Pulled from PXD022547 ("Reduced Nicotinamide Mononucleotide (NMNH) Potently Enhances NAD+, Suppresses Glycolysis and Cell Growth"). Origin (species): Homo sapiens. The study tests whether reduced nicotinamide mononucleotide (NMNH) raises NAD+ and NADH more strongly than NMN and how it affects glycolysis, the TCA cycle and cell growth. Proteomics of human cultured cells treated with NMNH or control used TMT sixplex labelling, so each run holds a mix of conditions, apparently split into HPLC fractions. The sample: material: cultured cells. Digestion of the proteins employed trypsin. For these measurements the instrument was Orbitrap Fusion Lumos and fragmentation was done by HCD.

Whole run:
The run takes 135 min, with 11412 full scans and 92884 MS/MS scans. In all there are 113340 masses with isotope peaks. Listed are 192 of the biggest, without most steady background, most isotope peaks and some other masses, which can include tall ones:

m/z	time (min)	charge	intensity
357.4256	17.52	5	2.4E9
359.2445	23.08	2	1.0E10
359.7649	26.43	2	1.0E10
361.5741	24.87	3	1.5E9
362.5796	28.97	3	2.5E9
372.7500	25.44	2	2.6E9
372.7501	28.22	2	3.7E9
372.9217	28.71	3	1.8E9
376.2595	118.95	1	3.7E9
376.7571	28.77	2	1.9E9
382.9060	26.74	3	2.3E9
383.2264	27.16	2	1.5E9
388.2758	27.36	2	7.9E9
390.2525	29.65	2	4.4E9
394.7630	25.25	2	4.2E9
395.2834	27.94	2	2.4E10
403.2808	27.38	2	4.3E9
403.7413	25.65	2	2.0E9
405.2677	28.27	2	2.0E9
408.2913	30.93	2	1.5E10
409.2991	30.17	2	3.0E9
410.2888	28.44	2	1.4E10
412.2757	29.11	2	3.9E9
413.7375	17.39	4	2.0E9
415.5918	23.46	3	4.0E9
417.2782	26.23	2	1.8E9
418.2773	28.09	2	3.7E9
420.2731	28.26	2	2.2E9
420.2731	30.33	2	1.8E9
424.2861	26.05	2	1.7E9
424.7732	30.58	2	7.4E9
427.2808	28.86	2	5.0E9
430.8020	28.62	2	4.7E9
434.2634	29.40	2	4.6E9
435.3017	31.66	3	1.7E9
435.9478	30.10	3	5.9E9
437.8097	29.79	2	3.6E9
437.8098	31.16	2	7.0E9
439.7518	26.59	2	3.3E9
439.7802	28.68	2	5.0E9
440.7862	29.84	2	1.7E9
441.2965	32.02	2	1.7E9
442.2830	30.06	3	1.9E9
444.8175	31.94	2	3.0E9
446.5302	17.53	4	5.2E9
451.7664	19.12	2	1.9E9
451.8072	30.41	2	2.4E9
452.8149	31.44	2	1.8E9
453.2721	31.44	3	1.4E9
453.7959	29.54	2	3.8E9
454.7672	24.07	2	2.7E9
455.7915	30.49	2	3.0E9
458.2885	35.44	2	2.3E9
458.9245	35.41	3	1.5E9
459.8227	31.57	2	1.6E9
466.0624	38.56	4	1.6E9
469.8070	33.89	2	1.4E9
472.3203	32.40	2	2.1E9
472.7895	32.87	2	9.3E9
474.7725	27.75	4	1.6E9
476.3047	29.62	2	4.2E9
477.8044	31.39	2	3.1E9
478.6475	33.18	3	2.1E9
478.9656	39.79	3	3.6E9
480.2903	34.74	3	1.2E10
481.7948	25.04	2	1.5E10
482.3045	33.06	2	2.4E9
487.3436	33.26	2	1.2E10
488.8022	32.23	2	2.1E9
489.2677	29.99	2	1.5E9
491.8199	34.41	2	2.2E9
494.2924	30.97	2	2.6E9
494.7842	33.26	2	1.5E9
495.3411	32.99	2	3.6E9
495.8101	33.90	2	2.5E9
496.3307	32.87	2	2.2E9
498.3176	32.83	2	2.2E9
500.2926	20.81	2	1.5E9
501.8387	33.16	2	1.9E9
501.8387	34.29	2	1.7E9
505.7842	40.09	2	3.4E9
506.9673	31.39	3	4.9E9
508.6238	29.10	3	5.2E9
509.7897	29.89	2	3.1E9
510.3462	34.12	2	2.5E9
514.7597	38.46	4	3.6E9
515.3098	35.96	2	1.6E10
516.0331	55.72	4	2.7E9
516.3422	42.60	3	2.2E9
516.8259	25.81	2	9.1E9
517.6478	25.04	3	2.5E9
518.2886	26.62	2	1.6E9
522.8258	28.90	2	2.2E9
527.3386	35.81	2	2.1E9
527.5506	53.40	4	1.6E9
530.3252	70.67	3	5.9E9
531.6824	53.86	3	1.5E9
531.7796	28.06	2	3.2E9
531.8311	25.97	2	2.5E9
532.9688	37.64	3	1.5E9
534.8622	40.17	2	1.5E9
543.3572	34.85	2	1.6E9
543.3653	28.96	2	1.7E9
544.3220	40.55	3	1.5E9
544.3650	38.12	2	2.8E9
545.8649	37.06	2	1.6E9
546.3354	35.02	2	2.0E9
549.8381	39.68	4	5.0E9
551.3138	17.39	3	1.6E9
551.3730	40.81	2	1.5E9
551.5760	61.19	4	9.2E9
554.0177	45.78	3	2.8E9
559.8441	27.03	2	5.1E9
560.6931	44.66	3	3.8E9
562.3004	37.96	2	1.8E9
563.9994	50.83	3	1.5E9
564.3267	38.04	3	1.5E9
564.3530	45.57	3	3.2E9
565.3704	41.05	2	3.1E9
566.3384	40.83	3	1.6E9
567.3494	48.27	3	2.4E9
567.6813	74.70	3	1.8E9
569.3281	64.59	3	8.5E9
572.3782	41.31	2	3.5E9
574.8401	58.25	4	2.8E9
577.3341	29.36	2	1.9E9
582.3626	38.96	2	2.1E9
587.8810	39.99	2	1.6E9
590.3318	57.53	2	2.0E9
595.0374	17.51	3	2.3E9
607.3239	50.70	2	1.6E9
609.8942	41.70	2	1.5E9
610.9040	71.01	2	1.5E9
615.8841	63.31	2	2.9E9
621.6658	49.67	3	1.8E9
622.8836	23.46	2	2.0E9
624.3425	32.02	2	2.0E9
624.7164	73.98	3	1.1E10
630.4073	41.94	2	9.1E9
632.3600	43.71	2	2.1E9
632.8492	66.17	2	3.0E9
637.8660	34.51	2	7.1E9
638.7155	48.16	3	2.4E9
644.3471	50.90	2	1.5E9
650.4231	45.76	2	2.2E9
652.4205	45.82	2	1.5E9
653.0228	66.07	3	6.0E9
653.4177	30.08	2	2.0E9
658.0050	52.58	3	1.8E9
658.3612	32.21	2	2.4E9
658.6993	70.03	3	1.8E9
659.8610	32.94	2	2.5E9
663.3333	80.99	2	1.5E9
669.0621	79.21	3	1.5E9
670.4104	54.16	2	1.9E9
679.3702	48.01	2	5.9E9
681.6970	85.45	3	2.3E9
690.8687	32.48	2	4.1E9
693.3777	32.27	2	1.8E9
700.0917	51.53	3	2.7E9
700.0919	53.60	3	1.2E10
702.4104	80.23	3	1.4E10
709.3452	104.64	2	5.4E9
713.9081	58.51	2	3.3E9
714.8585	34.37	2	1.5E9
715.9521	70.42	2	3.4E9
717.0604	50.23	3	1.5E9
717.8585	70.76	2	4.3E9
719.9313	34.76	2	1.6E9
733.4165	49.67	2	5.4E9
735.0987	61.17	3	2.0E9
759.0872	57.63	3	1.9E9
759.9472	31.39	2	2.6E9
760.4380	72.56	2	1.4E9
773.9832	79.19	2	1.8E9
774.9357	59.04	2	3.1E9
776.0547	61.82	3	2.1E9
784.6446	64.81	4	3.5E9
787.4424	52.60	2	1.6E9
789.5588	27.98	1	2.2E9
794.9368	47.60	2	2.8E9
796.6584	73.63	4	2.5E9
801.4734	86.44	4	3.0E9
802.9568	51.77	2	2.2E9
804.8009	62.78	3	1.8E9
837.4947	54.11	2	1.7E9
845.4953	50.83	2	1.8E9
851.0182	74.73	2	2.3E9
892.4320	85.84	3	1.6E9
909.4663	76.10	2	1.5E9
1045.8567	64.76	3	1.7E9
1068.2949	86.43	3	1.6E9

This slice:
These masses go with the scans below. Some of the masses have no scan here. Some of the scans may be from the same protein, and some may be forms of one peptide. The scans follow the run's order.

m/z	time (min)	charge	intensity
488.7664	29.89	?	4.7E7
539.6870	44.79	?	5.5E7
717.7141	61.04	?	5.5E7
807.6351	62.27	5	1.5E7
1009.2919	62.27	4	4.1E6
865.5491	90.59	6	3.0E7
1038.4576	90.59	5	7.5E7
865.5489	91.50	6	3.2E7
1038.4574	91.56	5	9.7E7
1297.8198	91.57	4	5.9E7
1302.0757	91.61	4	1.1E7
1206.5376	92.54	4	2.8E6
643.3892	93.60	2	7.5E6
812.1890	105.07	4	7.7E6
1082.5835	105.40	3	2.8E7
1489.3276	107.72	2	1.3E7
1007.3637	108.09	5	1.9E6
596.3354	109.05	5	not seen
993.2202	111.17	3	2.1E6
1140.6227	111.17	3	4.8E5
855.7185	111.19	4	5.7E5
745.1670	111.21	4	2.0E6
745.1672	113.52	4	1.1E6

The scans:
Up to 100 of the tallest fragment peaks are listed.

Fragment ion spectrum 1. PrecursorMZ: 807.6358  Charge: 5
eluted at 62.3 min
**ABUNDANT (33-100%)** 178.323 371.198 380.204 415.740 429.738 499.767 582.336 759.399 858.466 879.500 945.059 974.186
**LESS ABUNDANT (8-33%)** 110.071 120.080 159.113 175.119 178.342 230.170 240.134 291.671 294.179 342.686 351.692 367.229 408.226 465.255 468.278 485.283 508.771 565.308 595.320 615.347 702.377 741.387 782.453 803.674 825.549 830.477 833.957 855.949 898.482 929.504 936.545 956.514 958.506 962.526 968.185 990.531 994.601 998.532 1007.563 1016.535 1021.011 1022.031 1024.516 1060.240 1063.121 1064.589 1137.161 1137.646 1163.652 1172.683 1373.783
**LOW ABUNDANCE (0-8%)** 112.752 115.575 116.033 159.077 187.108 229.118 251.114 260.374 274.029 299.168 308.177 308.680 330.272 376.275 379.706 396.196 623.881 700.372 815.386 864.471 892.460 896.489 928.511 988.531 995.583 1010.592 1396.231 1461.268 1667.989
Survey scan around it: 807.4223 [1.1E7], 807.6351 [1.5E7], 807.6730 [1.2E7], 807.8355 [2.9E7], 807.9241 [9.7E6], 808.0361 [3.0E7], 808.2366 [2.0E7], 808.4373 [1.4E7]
Interpreted peaks:
* 175.119 = y1 +R
* 485.283 = y5
* 582.336 = y6 +P
* 291.671 = y6^2
* 782.453 = y8 +SI
* 879.500 = y9 +P
* 1007.563 = y10 +Q
* 1064.589 = y11 +G
* 1163.652 = y12 +V
* 1373.783 = y14 +PI
* 945.059 = y17^2 +GK[TMT6plex]T
* 994.601 = y18^2 +V
* 1063.121 = y19^2 +H
* 367.229 = b1 +[TMT6plex]-H
* 468.278 = b2 +T
* 615.347 = b3 +F
* 308.177 = b3^2
* 702.377 = b4 +S
* 351.692 = b4^2
* 759.399 = b5 +G
* 380.204 = b5^2
* 858.466 = b6 +V
* 429.738 = b6^2
* 929.504 = b7 +A
* 465.255 = b7^2
* 1016.535 = b8 +S
* 508.771 = b8^2
* 565.308 = y6-NH3
* 990.531 = y10-NH3
* 936.545 = y17-NH3^2
* 299.168 = b3-H2O^2
* 342.686 = b4-H2O^2
* 741.387 = b5-H2O
* 371.198 = b5-H2O^2
* 998.532 = b8-H2O
* 499.767 = b8-H2O^2
* 830.477 = a6
* 159.077 = int. AS
* 159.113 = int. SV-CO
* 187.108 = int. SV
* 229.118 = int. VE
* 408.226 = int. PGGPV
* 110.071 = imm(H)
* 120.080 = imm(F)
* 230.170 = intact tag
Top candidate: [TMT6plex]-HTFSGVASVESSSGEAFHVGK[TMT6plex]TPIVGQPSIPGGPVR (0.99)
Protein: Alpha-2-HS-glycoprotein (AHSG, P12763, Bos taurus), a common contaminant

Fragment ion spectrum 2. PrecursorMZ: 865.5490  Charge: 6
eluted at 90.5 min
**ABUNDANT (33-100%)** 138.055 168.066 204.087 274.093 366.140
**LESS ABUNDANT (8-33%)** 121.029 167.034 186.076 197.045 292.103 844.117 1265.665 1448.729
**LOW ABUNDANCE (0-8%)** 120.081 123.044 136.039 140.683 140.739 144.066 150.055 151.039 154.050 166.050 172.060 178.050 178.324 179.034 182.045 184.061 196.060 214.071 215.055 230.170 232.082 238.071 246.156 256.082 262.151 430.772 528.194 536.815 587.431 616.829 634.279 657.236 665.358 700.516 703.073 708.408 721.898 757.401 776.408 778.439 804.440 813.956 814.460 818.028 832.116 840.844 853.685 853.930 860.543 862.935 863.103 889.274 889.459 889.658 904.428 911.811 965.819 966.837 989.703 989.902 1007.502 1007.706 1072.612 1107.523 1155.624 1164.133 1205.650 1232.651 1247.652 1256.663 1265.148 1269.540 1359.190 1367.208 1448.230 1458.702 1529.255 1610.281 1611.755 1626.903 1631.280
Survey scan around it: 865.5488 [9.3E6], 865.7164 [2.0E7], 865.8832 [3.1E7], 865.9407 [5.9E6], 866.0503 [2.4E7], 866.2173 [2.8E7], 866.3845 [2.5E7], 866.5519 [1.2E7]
Interpreted peaks:
* 262.151 = y2 +SR
* 587.431 = b1 +[TMT6plex]-K[TMT6plex]
* 700.516 = b2 +L
* 860.543 = b3 +C[Carbamidomethyl]
* 430.772 = b3^2
* 1072.612 = b5 +PD
* 536.815 = b5^2
* 1232.651 = b6 +C[Carbamidomethyl]
* 616.829 = b6^2
* 665.358 = b7^2 +P
* 721.898 = b8^2 +L
* 778.439 = b9^2 +L
* 1626.903 = b10 +A
* 813.956 = b10^2
* 138.055 = ox HexNAc fragment
* 144.066 = ox HexNAc fragment
* 168.066 = ox HexNAc-2H2O
* 186.076 = ox HexNAc-H2O
* 204.087 = ox HexNAc
* 274.093 = ox NeuAc-H2O
* 292.103 = ox NeuAc
* 366.140 = ox HexHexNAc
* 528.194 = ox Hex2HexNAc
* 657.236 = ox HexHexNAcNeuAc
* 844.117 = Y1^3
* 911.811 = Y2^3
* 965.819 = Y3^3
* 1164.133 = Y0^2
* 1265.665 = Y1^2
* 1367.208 = Y2^2
* 1448.230 = Y3^2
* 1529.255 = Y4^2
* 1610.281 = Y5^2
* 230.170 = intact tag
* 814.460 = b10^2+i
* 1448.729 = Y3^2+i
Top candidate: [TMT6plex]-K[TMT6plex]LC[Carbamidomethyl]PDC[Carbamidomethyl]PLLAPLN[Glycan:HexNAc5Hex6NeuAc3]DSR (0.90)
Protein: Alpha-2-HS-glycoprotein (AHSG, P12763, Bos taurus), a common contaminant

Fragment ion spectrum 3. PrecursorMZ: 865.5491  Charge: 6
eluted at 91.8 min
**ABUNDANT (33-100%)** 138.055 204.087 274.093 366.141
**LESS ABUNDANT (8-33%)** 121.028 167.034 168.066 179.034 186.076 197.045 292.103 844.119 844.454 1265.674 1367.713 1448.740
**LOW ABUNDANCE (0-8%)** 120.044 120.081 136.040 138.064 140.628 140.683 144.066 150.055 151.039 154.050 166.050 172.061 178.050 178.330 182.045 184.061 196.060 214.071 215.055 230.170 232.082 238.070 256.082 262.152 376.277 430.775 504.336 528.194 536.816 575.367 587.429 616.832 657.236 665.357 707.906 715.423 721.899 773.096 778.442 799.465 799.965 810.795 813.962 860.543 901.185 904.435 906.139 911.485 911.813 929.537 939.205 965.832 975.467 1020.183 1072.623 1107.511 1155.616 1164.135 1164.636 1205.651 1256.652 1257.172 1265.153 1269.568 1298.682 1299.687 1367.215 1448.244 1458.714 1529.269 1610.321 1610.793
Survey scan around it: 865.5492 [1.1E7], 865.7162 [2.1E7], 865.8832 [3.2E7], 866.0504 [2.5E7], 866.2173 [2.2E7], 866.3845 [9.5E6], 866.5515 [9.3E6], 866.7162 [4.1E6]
Interpreted peaks:
* 262.152 = y2 +SR
* 587.429 = b1 +[TMT6plex]-K[TMT6plex]
* 860.543 = b3 +LC[Carbamidomethyl]
* 430.775 = b3^2
* 1072.623 = b5 +PD
* 536.816 = b5^2
* 616.832 = b6^2 +C[Carbamidomethyl]
* 665.357 = b7^2 +P
* 721.899 = b8^2 +L
* 778.442 = b9^2 +L
* 813.962 = b10^2 +A
* 138.055 = ox HexNAc fragment
* 144.066 = ox HexNAc fragment
* 168.066 = ox HexNAc-2H2O
* 186.076 = ox HexNAc-H2O
* 204.087 = ox HexNAc
* 274.093 = ox NeuAc-H2O
* 292.103 = ox NeuAc
* 366.141 = ox HexHexNAc
* 528.194 = ox Hex2HexNAc
* 657.236 = ox HexHexNAcNeuAc
* 844.119 = Y1^3
* 911.813 = Y2^3
* 965.832 = Y3^3
* 1164.135 = Y0^2
* 1265.674 = Y1^2
* 1367.215 = Y2^2
* 1448.244 = Y3^2
* 1529.269 = Y4^2
* 230.170 = intact tag
* 844.454 = Y1^3+i
* 1164.636 = Y0^2+i
* 1367.713 = Y2^2+i
* 1448.740 = Y3^2+i
Top candidate: [TMT6plex]-K[TMT6plex]LC[Carbamidomethyl]PDC[Carbamidomethyl]PLLAPLN[Glycan:HexNAc5Hex6NeuAc3]DSR (0.90)
Protein: Alpha-2-HS-glycoprotein (AHSG, P12763, Bos taurus), a common contaminant

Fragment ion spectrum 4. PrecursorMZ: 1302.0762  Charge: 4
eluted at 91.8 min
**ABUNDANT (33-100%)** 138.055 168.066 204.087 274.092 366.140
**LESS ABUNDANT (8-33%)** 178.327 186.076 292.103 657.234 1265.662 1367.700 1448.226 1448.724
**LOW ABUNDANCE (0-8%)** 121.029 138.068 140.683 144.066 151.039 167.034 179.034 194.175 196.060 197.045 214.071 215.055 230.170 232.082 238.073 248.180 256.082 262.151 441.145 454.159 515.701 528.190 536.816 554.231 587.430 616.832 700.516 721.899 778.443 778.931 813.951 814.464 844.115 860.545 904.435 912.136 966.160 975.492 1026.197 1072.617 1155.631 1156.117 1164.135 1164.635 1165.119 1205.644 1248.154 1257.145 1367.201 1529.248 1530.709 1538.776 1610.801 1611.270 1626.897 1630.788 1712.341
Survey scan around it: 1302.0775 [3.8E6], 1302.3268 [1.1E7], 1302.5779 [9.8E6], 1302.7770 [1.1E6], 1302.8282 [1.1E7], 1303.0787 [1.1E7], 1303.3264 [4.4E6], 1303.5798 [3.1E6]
Interpreted peaks:
* 262.151 = y2 +SR
* 587.430 = b1 +[TMT6plex]-K[TMT6plex]
* 700.516 = b2 +L
* 860.545 = b3 +C[Carbamidomethyl]
* 1072.617 = b5 +PD
* 536.816 = b5^2
* 616.832 = b6^2 +C[Carbamidomethyl]
* 721.899 = b8^2 +PL
* 778.443 = b9^2 +L
* 1626.897 = b10 +A
* 813.951 = b10^2
* 138.055 = ox HexNAc fragment
* 144.066 = ox HexNAc fragment
* 168.066 = ox HexNAc-2H2O
* 186.076 = ox HexNAc-H2O
* 204.087 = ox HexNAc
* 274.092 = ox NeuAc-H2O
* 292.103 = ox NeuAc
* 366.140 = ox HexHexNAc
* 528.190 = ox Hex2HexNAc
* 657.234 = ox HexHexNAcNeuAc
* 844.115 = Y1^3
* 1164.135 = Y0^2
* 1265.662 = Y1^2
* 1367.201 = Y2^2
* 1448.226 = Y3^2
* 230.170 = intact tag
* 1448.724 = Y3^2+i
Top candidate: [TMT6plex]-K[TMT6plex]LC[Carbamidomethyl]PDC[Carbamidomethyl]PLLAPLNDSR plus an N-glycan near 2878 Da; its composition is open (0.90)
Protein: Alpha-2-HS-glycoprotein (AHSG, P12763, Bos taurus), a common contaminant

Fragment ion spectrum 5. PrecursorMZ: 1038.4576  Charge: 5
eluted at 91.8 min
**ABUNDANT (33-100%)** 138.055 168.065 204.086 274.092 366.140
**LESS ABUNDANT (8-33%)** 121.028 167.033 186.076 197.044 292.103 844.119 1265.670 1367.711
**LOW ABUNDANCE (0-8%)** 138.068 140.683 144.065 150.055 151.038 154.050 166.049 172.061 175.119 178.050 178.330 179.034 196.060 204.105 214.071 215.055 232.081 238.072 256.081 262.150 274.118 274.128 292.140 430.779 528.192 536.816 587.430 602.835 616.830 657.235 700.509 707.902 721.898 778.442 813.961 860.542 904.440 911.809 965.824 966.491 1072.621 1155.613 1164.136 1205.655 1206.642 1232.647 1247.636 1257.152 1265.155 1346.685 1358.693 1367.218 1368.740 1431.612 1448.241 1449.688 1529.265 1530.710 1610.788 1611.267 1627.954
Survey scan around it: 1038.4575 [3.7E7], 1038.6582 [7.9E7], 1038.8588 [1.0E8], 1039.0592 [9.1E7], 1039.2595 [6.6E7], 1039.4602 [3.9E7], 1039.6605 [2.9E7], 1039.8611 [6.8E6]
Interpreted peaks:
* 175.119 = y1 +R
* 262.150 = y2 +S
* 587.430 = b1 +[TMT6plex]-K[TMT6plex]
* 700.509 = b2 +L
* 860.542 = b3 +C[Carbamidomethyl]
* 430.779 = b3^2
* 1072.621 = b5 +PD
* 536.816 = b5^2
* 1232.647 = b6 +C[Carbamidomethyl]
* 616.830 = b6^2
* 721.898 = b8^2 +PL
* 778.442 = b9^2 +L
* 813.961 = b10^2 +A
* 138.055 = ox HexNAc fragment
* 144.065 = ox HexNAc fragment
* 168.065 = ox HexNAc-2H2O
* 186.076 = ox HexNAc-H2O
* 204.086 = ox HexNAc
* 274.092 = ox NeuAc-H2O
* 292.103 = ox NeuAc
* 366.140 = ox HexHexNAc
* 528.192 = ox Hex2HexNAc
* 657.235 = ox HexHexNAcNeuAc
* 844.119 = Y1^3
* 911.809 = Y2^3
* 965.824 = Y3^3
* 1164.136 = Y0^2
* 1265.670 = Y1^2
* 1367.218 = Y2^2
* 1448.241 = Y3^2
* 1529.265 = Y4^2
* 1367.711 = Y2^2+i
Top candidate: [TMT6plex]-K[TMT6plex]LC[Carbamidomethyl]PDC[Carbamidomethyl]PLLAPLN[Glycan:HexNAc5Hex6NeuAc3]DSR (0.90)
Protein: Alpha-2-HS-glycoprotein (AHSG, P12763, Bos taurus), a common contaminant

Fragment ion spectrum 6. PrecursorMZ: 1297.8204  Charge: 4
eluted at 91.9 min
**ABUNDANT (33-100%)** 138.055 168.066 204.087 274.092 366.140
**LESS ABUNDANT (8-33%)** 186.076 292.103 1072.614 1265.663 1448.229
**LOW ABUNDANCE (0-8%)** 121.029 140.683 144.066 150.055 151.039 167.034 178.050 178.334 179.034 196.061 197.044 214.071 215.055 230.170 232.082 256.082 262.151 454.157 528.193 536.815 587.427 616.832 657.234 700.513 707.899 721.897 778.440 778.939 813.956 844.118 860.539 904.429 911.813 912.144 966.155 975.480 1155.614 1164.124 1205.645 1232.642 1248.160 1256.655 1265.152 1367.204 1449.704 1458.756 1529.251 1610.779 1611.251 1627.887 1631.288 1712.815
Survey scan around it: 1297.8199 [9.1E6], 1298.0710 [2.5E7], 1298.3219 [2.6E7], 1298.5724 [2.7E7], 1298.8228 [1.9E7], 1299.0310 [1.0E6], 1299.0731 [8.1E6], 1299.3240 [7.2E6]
Interpreted peaks:
* 262.151 = y2 +SR
* 587.427 = b1 +[TMT6plex]-K[TMT6plex]
* 700.513 = b2 +L
* 860.539 = b3 +C[Carbamidomethyl]
* 1072.614 = b5 +PD
* 536.815 = b5^2
* 1232.642 = b6 +C[Carbamidomethyl]
* 616.832 = b6^2
* 721.897 = b8^2 +PL
* 778.440 = b9^2 +L
* 813.956 = b10^2 +A
* 1449.704 = y13-H2O
* 138.055 = ox HexNAc fragment
* 144.066 = ox HexNAc fragment
* 168.066 = ox HexNAc-2H2O
* 186.076 = ox HexNAc-H2O
* 204.087 = ox HexNAc
* 274.092 = ox NeuAc-H2O
* 292.103 = ox NeuAc
* 366.140 = ox HexHexNAc
* 528.193 = ox Hex2HexNAc
* 657.234 = ox HexHexNAcNeuAc
* 844.118 = Y1^3
* 911.813 = Y2^3
* 1164.124 = Y0^2
* 1265.663 = Y1^2
* 1367.204 = Y2^2
* 1448.229 = Y3^2
* 1529.251 = Y4^2
* 230.170 = intact tag
* 778.939 = b9^2+i
* 912.144 = Y2^3+i
Top candidate: [TMT6plex]-K[TMT6plex]LC[Carbamidomethyl]PDC[Carbamidomethyl]PLLAPLN[Glycan:HexNAc5Hex6NeuAc3]DSR (0.90)
Protein: Alpha-2-HS-glycoprotein (AHSG, P12763, Bos taurus), a common contaminant

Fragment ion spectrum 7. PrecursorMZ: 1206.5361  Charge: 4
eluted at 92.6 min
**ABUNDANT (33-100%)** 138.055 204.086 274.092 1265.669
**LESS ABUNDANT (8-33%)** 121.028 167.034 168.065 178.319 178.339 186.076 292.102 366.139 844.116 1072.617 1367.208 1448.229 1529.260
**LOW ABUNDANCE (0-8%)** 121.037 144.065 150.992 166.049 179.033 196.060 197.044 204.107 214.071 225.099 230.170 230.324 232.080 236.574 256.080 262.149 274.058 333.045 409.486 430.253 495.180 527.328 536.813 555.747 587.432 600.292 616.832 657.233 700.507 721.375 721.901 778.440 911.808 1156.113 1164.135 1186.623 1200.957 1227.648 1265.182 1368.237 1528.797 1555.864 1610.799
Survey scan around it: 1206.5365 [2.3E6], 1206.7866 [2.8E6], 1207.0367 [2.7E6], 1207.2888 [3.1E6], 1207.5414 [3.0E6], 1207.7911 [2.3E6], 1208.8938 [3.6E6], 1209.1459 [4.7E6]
Interpreted peaks:
* 262.149 = y2 +SR
* 587.432 = b1 +[TMT6plex]-K[TMT6plex]
* 700.507 = b2 +L
* 1072.617 = b5 +C[Carbamidomethyl]PD
* 536.813 = b5^2
* 616.832 = b6^2 +C[Carbamidomethyl]
* 721.901 = b8^2 +PL
* 1555.864 = b9 +L
* 778.440 = b9^2
* 138.055 = ox HexNAc fragment
* 144.065 = ox HexNAc fragment
* 168.065 = ox HexNAc-2H2O
* 186.076 = ox HexNAc-H2O
* 204.086 = ox HexNAc
* 274.092 = ox NeuAc-H2O
* 292.102 = ox NeuAc
* 366.139 = ox HexHexNAc
* 657.233 = ox HexHexNAcNeuAc
* 844.116 = Y1^3
* 911.808 = Y2^3
* 1164.135 = Y0^2
* 1265.669 = Y1^2
* 1367.208 = Y2^2
* 1448.229 = Y3^2
* 1529.260 = Y4^2
* 230.170 = intact tag
Top candidate: [TMT6plex]-K[TMT6plex]LC[Carbamidomethyl]PDC[Carbamidomethyl]PLLAPLN[Glycan:HexNAc4Hex5NeuAc3]DSR (0.90)
Protein: Alpha-2-HS-glycoprotein (AHSG, P12763, Bos taurus), a common contaminant

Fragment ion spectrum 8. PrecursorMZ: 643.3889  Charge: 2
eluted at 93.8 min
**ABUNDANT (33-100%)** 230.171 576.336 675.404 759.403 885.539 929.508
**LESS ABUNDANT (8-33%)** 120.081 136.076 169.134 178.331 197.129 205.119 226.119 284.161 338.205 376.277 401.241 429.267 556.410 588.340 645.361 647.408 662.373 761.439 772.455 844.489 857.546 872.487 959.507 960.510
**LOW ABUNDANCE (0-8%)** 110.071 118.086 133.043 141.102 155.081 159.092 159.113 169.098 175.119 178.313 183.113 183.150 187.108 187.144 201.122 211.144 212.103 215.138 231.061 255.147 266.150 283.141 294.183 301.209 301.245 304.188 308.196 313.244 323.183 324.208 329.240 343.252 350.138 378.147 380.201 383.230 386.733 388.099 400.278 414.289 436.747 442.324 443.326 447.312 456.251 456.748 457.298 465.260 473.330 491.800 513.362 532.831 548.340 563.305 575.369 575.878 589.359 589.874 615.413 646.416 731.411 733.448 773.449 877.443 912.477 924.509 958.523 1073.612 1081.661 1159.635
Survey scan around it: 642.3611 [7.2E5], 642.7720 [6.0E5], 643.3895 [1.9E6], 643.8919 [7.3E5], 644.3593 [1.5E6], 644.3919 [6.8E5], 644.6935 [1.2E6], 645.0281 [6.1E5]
Interpreted peaks:
* 118.086 = y1 +V
* 205.119 = y2 +S
* 304.188 = y3 +V
* 401.241 = y4 +P
* 301.209 = b1 +[TMT6plex]-A
* 429.267 = b2 +Q
* 576.336 = b3 +F
* 675.404 = b4 +V
* 772.455 = b5 +P
* 885.539 = b6 +L
* 1081.661 = b8 +PV
* 187.108 = y2-H2O
* 383.230 = y4-H2O
* 548.340 = a3
* 647.408 = a4
* 857.546 = a6
* 266.150 = int. PVS-H2O
* 284.161 = int. PVS
* 308.196 = int. PLP
* 120.081 = imm(F)
* 230.171 = intact tag
Top candidate: [TMT6plex]-AQFVPLPVSV (0.99)
Protein: Alpha-2-HS-glycoprotein (AHSG, P12763, Bos taurus), a common contaminant

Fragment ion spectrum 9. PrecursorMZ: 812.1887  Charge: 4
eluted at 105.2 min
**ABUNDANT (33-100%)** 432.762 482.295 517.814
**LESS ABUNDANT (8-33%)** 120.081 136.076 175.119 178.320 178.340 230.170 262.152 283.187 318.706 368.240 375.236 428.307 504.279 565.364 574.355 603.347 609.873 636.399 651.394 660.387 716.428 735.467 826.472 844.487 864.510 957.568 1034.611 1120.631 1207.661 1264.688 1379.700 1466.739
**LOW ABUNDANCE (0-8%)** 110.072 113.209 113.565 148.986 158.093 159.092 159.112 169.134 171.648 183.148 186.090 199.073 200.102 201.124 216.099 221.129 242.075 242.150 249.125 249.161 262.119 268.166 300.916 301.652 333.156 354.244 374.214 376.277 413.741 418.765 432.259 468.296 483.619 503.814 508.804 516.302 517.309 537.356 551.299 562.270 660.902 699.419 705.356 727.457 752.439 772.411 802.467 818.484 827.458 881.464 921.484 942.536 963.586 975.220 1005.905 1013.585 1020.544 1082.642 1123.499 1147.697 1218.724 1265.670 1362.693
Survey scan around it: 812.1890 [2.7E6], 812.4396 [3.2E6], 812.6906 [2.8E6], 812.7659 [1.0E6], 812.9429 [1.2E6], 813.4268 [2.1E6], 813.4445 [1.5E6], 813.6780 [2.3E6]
Interpreted peaks:
* 175.119 = y1 +R
* 262.152 = y2 +S
* 375.236 = y3 +I
* 504.279 = y4 +E
* 603.347 = y5 +V
* 716.428 = y6 +L
* 844.487 = y7 +Q
* 957.568 = y8 +L
* 1120.631 = y9 +Y
* 1207.661 = y10 +S
* 1264.688 = y11 +G
* 428.307 = b2 +[TMT6plex]-VV
* 565.364 = b3 +H
* 283.187 = b3^2
* 636.399 = b4 +A
* 318.706 = b4^2
* 735.467 = b5 +V
* 368.240 = b5^2
* 864.510 = b6 +E
* 432.762 = b6^2
* 963.586 = b7 +V
* 482.295 = b7^2
* 1034.611 = b8 +A
* 517.814 = b8^2
* 1147.697 = b9 +L
* 574.355 = b9^2
* 1218.724 = b10 +A
* 609.873 = b10^2
* 660.387 = b11^2 +T
* 826.472 = b14^2 +FNA
* 1265.670 = b22^2
* 158.093 = y1-NH3
* 827.458 = y7-NH3
* 413.741 = y7-H2O^2
* 508.804 = b8-H2O^2
* 651.394 = b11-H2O^2
* 201.124 = int. IS
* 221.129 = int. TF-CO
* 242.150 = int. LQ
* 249.125 = int. TF
* 262.119 = int. FN
* 333.156 = int. FNA
* 110.072 = imm(H)
* 120.081 = imm(F)
* 136.076 = imm(Y)
* 230.170 = intact tag
Top candidate: [TMT6plex]-VVHAVEVALATFNAESNGSYLQLVEISR (0.99)
Protein: Alpha-2-HS-glycoprotein (AHSG, P12763, Bos taurus), a common contaminant

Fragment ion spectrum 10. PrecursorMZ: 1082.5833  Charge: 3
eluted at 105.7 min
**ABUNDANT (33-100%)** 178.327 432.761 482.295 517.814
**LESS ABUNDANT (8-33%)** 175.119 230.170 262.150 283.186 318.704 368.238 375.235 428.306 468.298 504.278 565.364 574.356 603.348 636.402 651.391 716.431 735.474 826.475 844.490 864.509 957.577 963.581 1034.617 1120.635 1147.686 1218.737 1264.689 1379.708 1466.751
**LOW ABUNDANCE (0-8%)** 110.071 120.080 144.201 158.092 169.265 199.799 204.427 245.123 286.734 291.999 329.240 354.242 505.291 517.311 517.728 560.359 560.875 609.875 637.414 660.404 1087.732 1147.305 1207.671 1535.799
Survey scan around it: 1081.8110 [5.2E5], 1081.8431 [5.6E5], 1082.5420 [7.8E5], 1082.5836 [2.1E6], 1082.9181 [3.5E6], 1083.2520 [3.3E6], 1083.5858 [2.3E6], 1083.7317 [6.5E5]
Same neutral mass as scan 9, in a different charge state and at about the same time. Shared peaks include that scan's y4, y5, y6, y7, y8, y9, y10 and y11.
Interpreted peaks:
* 175.119 = y1 +R
* 262.150 = y2 +S
* 375.235 = y3 +I
* 504.278 = y4 +E
* 603.348 = y5 +V
* 716.431 = y6 +L
* 844.490 = y7 +Q
* 957.577 = y8 +L
* 1120.635 = y9 +Y
* 1207.671 = y10 +S
* 1264.689 = y11 +G
* 329.240 = b1 +[TMT6plex]-V
* 428.306 = b2 +V
* 565.364 = b3 +H
* 283.186 = b3^2
* 636.402 = b4 +A
* 318.704 = b4^2
* 735.474 = b5 +V
* 368.238 = b5^2
* 864.509 = b6 +E
* 432.761 = b6^2
* 963.581 = b7 +V
* 482.295 = b7^2
* 1034.617 = b8 +A
* 517.814 = b8^2
* 574.356 = b9^2 +L
* 1218.737 = b10 +A
* 609.875 = b10^2
* 660.404 = b11^2 +T
* 826.475 = b14^2 +FNA
* 158.092 = y1-NH3
* 245.123 = y2-NH3
* 651.391 = b11-H2O^2
* 110.071 = imm(H)
* 120.080 = imm(F)
* 230.170 = intact tag
Top candidate: [TMT6plex]-VVHAVEVALATFNAESNGSYLQLVEISR (0.99)
Protein: Alpha-2-HS-glycoprotein (AHSG, P12763, Bos taurus), a common contaminant

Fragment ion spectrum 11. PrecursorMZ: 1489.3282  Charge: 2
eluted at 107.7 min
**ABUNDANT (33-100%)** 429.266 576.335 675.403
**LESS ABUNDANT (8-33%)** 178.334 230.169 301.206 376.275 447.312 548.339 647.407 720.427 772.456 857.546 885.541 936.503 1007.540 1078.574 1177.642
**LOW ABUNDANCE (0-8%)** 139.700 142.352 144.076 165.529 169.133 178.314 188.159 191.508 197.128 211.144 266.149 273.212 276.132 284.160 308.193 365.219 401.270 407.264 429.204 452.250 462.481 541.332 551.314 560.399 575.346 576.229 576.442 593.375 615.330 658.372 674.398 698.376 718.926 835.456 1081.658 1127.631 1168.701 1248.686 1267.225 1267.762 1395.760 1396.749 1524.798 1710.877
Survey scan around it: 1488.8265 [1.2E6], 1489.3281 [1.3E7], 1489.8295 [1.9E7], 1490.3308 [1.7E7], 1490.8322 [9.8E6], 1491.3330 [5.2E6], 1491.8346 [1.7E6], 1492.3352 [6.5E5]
Against scan 8, this peptide measures about 1691.88 Da heavier. Shared peaks include that scan's b1, b2, b3, b4, b5, b6 and b8.
Interpreted peaks:
* 376.275 = y1 +K[TMT6plex]
* 447.312 = y2 +A
* 560.399 = y3 +I
* 720.427 = y4 +C[Carbamidomethyl]
* 835.456 = y5 +D
* 936.503 = y6 +T
* 1007.540 = y7 +A
* 1078.574 = y8 +A
* 1177.642 = y9 +V
* 1248.686 = y10 +A
* 1395.760 = y11 +F
* 1524.798 = y12 +E
* 1710.877 = y14 +SV
* 301.206 = b1 +[TMT6plex]-A
* 429.266 = b2 +Q
* 576.335 = b3 +F
* 675.403 = b4 +V
* 772.456 = b5 +P
* 885.541 = b6 +L
* 1081.658 = b8 +PV
* 1168.701 = b9 +S
* 1267.762 = b10 +V
* 658.372 = b4-NH3
* 273.212 = a1
* 401.270 = a2
* 548.339 = a3
* 647.407 = a4
* 857.546 = a6
* 169.133 = int. VP-CO
* 197.128 = int. VP
* 211.144 = int. PL
* 266.149 = int. PVS-H2O
* 276.132 = int. QF
* 284.160 = int. PVS
* 407.264 = int. VPLP
* 230.169 = intact tag
Top candidate: [TMT6plex]-AQFVPLPVSVSVEFAVAATDC[Carbamidomethyl]IAK[TMT6plex] (0.99)
Protein: Alpha-2-HS-glycoprotein (AHSG, P12763, Bos taurus), a common contaminant

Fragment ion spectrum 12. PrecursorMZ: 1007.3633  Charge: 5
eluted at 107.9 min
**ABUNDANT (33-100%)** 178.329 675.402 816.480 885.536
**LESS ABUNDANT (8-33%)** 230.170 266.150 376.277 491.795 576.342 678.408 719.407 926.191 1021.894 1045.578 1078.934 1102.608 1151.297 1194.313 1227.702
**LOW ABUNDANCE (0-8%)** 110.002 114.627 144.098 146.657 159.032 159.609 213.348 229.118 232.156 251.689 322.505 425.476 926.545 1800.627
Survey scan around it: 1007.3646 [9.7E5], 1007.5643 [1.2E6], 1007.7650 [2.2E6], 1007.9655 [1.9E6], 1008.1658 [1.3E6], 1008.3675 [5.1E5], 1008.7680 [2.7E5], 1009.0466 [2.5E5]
Relative to scan 11, this peptide measures about 2055.14 Da heavier. Shared peaks include scan 11's b3, b4, b6 and y1.
Interpreted peaks:
* 376.277 = y1 +K[TMT6plex]
* 816.480 = y10^2
* 576.342 = b3 +[TMT6plex]-AQF
* 675.402 = b4 +V
* 885.536 = b6 +PL
* 230.170 = intact tag
Top candidate: [TMT6plex]-AQFVPLPVSVSVEFAVAATDC[Carbamidomethyl]IAK[TMT6plex]EVVDPTK[TMT6plex]C[Carbamidomethyl]NLLAEK[TMT6plex] (0.60)
Protein: Alpha-2-HS-glycoprotein (AHSG, P12763, Bos taurus), a common contaminant, if the peptide is right

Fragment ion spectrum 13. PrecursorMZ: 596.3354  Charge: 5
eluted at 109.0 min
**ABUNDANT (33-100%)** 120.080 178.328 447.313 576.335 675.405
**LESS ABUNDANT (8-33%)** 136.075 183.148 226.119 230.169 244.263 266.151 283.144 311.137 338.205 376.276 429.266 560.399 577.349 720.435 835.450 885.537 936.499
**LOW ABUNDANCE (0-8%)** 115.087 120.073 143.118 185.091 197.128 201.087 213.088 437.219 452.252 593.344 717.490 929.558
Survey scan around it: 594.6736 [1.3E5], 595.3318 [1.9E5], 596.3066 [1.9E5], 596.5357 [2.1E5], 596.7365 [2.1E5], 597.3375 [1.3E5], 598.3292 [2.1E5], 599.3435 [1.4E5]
The same neutral mass as scan 11, at another charge. Recurring here: that scan's b4, b6, y1, y2, y3, y4, y5 and y6.
Interpreted peaks:
* 376.276 = y1 +K[TMT6plex]
* 447.313 = y2 +A
* 560.399 = y3 +I
* 720.435 = y4 +C[Carbamidomethyl]
* 835.450 = y5 +D
* 936.499 = y6 +T
* 429.266 = b2 +[TMT6plex]-AQ
* 576.335 = b3 +F
* 675.405 = b4 +V
* 885.537 = b6 +PL
* 197.128 = int. VP
* 120.080 = imm(F)
* 230.169 = intact tag
Top candidate: [TMT6plex]-AQFVPLPVSVSVEFAVAATDC[Carbamidomethyl]IAK[TMT6plex] (0.90)
Protein: Alpha-2-HS-glycoprotein (AHSG, P12763, Bos taurus), a common contaminant

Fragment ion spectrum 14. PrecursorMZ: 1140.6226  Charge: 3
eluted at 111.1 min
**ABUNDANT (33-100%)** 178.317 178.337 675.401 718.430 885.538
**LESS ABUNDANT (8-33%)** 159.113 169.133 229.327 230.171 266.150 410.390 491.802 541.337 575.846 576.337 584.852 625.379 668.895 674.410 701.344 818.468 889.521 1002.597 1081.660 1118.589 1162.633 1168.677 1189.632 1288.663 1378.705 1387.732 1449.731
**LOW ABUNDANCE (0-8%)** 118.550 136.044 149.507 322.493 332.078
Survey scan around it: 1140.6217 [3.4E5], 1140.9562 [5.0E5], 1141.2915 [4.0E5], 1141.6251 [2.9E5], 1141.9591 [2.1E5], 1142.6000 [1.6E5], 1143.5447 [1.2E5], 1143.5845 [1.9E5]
Compared with scan 11, this peptide measures about 442.20 Da heavier. The peaks in common include scan 11's b3, b4, b6, b8 and b9. Shifted by that mass: scan 11's y1 to 818.468 (y5 here), y2 to 889.521 (y6 here), y3 to 1002.597 (y7 here), y4 to 1162.633 (y8 here), y6 to 1378.705 (y10 here).
Interpreted peaks:
* 818.468 = y5
* 889.521 = y6 +A
* 1002.597 = y7 +I
* 1162.633 = y8 +C[Carbamidomethyl]
* 1378.705 = y10 +TD
* 1449.731 = y11 +A
* 576.337 = b3 +[TMT6plex]-AQF
* 675.401 = b4 +V
* 885.538 = b6 +PL
* 1081.660 = b8 +PV
* 1168.677 = b9 +S
* 230.171 = intact tag
Top candidate: [TMT6plex]-AQFVPLPVSVSVEFAVAATDC[Carbamidomethyl]IAK[TMT6plex]EVVD (0.90)
Protein: Alpha-2-HS-glycoprotein (AHSG, P12763, Bos taurus), a common contaminant

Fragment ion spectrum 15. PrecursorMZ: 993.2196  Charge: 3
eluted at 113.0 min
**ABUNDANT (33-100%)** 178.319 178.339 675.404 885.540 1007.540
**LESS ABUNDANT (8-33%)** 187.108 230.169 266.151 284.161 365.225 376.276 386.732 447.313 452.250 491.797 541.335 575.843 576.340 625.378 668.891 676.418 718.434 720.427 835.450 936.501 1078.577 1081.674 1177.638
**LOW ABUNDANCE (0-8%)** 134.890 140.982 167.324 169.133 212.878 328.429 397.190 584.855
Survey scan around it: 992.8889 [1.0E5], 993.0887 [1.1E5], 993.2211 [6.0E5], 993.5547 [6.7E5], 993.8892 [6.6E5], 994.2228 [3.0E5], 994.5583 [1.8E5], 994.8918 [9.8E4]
The same neutral mass as scan 13, at another charge, but 4 min later. Recurring here: scan 13's b3, b4, b6, y1, y2, y4, y5 and y6.
Interpreted peaks:
* 376.276 = y1 +K[TMT6plex]
* 447.313 = y2 +A
* 720.427 = y4 +C[Carbamidomethyl]I
* 835.450 = y5 +D
* 936.501 = y6 +T
* 1007.540 = y7 +A
* 1078.577 = y8 +A
* 1177.638 = y9 +V
* 576.340 = b3 +[TMT6plex]-AQF
* 675.404 = b4 +V
* 885.540 = b6 +PL
* 187.108 = int. VS
* 266.151 = int. PVS-H2O
* 284.161 = int. PVS
* 230.169 = intact tag
Top candidate: [TMT6plex]-AQFVPLPVSVSVEFAVAATDC[Carbamidomethyl]IAK[TMT6plex] (0.99)
Protein: Alpha-2-HS-glycoprotein (AHSG, P12763, Bos taurus), a common contaminant

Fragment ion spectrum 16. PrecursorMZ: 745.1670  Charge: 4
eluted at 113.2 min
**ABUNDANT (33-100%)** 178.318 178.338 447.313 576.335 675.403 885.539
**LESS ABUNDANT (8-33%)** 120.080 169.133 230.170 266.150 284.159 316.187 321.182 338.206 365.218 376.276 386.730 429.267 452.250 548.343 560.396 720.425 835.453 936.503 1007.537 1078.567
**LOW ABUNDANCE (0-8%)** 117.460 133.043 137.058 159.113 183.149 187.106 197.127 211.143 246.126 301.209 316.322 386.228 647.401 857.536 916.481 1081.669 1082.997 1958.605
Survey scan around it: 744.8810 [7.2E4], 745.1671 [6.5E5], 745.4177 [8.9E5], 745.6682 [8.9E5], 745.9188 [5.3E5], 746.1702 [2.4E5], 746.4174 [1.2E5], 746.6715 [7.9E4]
The same neutral mass as scan 13, at another charge, but 4 min later. Recurring here: that scan's b4, b6, y1, y2, y3, y4, y5 and y6.
Interpreted peaks:
* 376.276 = y1 +K[TMT6plex]
* 447.313 = y2 +A
* 560.396 = y3 +I
* 720.425 = y4 +C[Carbamidomethyl]
* 835.453 = y5 +D
* 936.503 = y6 +T
* 1007.537 = y7 +A
* 1078.567 = y8 +A
* 301.209 = b1 +[TMT6plex]-A
* 429.267 = b2 +Q
* 576.335 = b3 +F
* 675.403 = b4 +V
* 885.539 = b6 +PL
* 1081.669 = b8 +PV
* 548.343 = a3
* 159.113 = int. VS-CO
* 169.133 = int. VP-CO
* 183.149 = int. PL-CO
* 187.106 = int. VS
* 197.127 = int. VP
* 211.143 = int. PL
* 266.150 = int. PVS-H2O
* 284.159 = int. PVS
* 120.080 = imm(F)
* 133.043 = imm(C(cam))
* 230.170 = intact tag
Top candidate: [TMT6plex]-AQFVPLPVSVSVEFAVAATDC[Carbamidomethyl]IAK[TMT6plex] (0.99)
Protein: Alpha-2-HS-glycoprotein (AHSG, P12763, Bos taurus), a common contaminant

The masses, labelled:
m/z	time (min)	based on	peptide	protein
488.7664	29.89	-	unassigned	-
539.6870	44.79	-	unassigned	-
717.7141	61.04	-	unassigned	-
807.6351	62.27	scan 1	[TMT6plex]-HTFSGVASVESSSGEAFHVGK[TMT6plex]TPIVGQPSIPGGPVR	AHSG of Bos taurus, a contaminant
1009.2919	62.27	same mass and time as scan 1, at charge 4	[TMT6plex]-HTFSGVASVESSSGEAFHVGK[TMT6plex]TPIVGQPSIPGGPVR	AHSG of Bos taurus, a contaminant
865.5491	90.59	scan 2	[TMT6plex]-K[TMT6plex]LC[Carbamidomethyl]PDC[Carbamidomethyl]PLLAPLN[Glycan:HexNAc5Hex6NeuAc3]DSR	AHSG of Bos taurus, a contaminant
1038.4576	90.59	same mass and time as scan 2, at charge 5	[TMT6plex]-K[TMT6plex]LC[Carbamidomethyl]PDC[Carbamidomethyl]PLLAPLN[Glycan:HexNAc5Hex6NeuAc3]DSR	AHSG of Bos taurus, a contaminant
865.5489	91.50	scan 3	[TMT6plex]-K[TMT6plex]LC[Carbamidomethyl]PDC[Carbamidomethyl]PLLAPLN[Glycan:HexNAc5Hex6NeuAc3]DSR	AHSG of Bos taurus, a contaminant
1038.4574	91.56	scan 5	[TMT6plex]-K[TMT6plex]LC[Carbamidomethyl]PDC[Carbamidomethyl]PLLAPLN[Glycan:HexNAc5Hex6NeuAc3]DSR	AHSG of Bos taurus, a contaminant
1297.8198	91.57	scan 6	[TMT6plex]-K[TMT6plex]LC[Carbamidomethyl]PDC[Carbamidomethyl]PLLAPLN[Glycan:HexNAc5Hex6NeuAc3]DSR	AHSG of Bos taurus, a contaminant
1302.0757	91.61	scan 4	[TMT6plex]-K[TMT6plex]LC[Carbamidomethyl]PDC[Carbamidomethyl]PLLAPLNDSR carrying about 2878 Da of N-glycan of unsettled composition	AHSG of Bos taurus, a contaminant
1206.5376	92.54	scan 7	[TMT6plex]-K[TMT6plex]LC[Carbamidomethyl]PDC[Carbamidomethyl]PLLAPLN[Glycan:HexNAc4Hex5NeuAc3]DSR	AHSG of Bos taurus, a contaminant
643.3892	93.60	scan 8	[TMT6plex]-AQFVPLPVSV	AHSG of Bos taurus, a contaminant
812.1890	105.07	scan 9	[TMT6plex]-VVHAVEVALATFNAESNGSYLQLVEISR	AHSG of Bos taurus, a contaminant
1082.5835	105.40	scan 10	[TMT6plex]-VVHAVEVALATFNAESNGSYLQLVEISR	AHSG of Bos taurus, a contaminant
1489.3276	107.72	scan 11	[TMT6plex]-AQFVPLPVSVSVEFAVAATDC[Carbamidomethyl]IAK[TMT6plex]	AHSG of Bos taurus, a contaminant
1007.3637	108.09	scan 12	[TMT6plex]-AQFVPLPVSVSVEFAVAATDC[Carbamidomethyl]IAK[TMT6plex]EVVDPTK[TMT6plex]C[Carbamidomethyl]NLLAEK[TMT6plex] (uncertain)	AHSG of Bos taurus, a contaminant, if the peptide is right
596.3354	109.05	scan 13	[TMT6plex]-AQFVPLPVSVSVEFAVAATDC[Carbamidomethyl]IAK[TMT6plex]	AHSG of Bos taurus, a contaminant
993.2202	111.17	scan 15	[TMT6plex]-AQFVPLPVSVSVEFAVAATDC[Carbamidomethyl]IAK[TMT6plex]	AHSG of Bos taurus, a contaminant
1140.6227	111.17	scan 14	[TMT6plex]-AQFVPLPVSVSVEFAVAATDC[Carbamidomethyl]IAK[TMT6plex]EVVD	AHSG of Bos taurus, a contaminant
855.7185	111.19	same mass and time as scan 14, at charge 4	[TMT6plex]-AQFVPLPVSVSVEFAVAATDC[Carbamidomethyl]IAK[TMT6plex]EVVD	AHSG of Bos taurus, a contaminant
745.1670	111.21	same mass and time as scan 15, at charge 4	[TMT6plex]-AQFVPLPVSVSVEFAVAATDC[Carbamidomethyl]IAK[TMT6plex]	AHSG of Bos taurus, a contaminant
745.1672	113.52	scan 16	[TMT6plex]-AQFVPLPVSVSVEFAVAATDC[Carbamidomethyl]IAK[TMT6plex]	AHSG of Bos taurus, a contaminant

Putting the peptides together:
- Scans 1, 2, 3, 4, 5, 6, 7, 8, 9, 10, 11, 13, 14, 15 and 16: 6 peptides of Alpha-2-HS-glycoprotein (AHSG, P12763, Bos taurus), a common contaminant. These scans cover residues 144-215 and 313-348 of its 359 residues. Scan 12 may belong here too.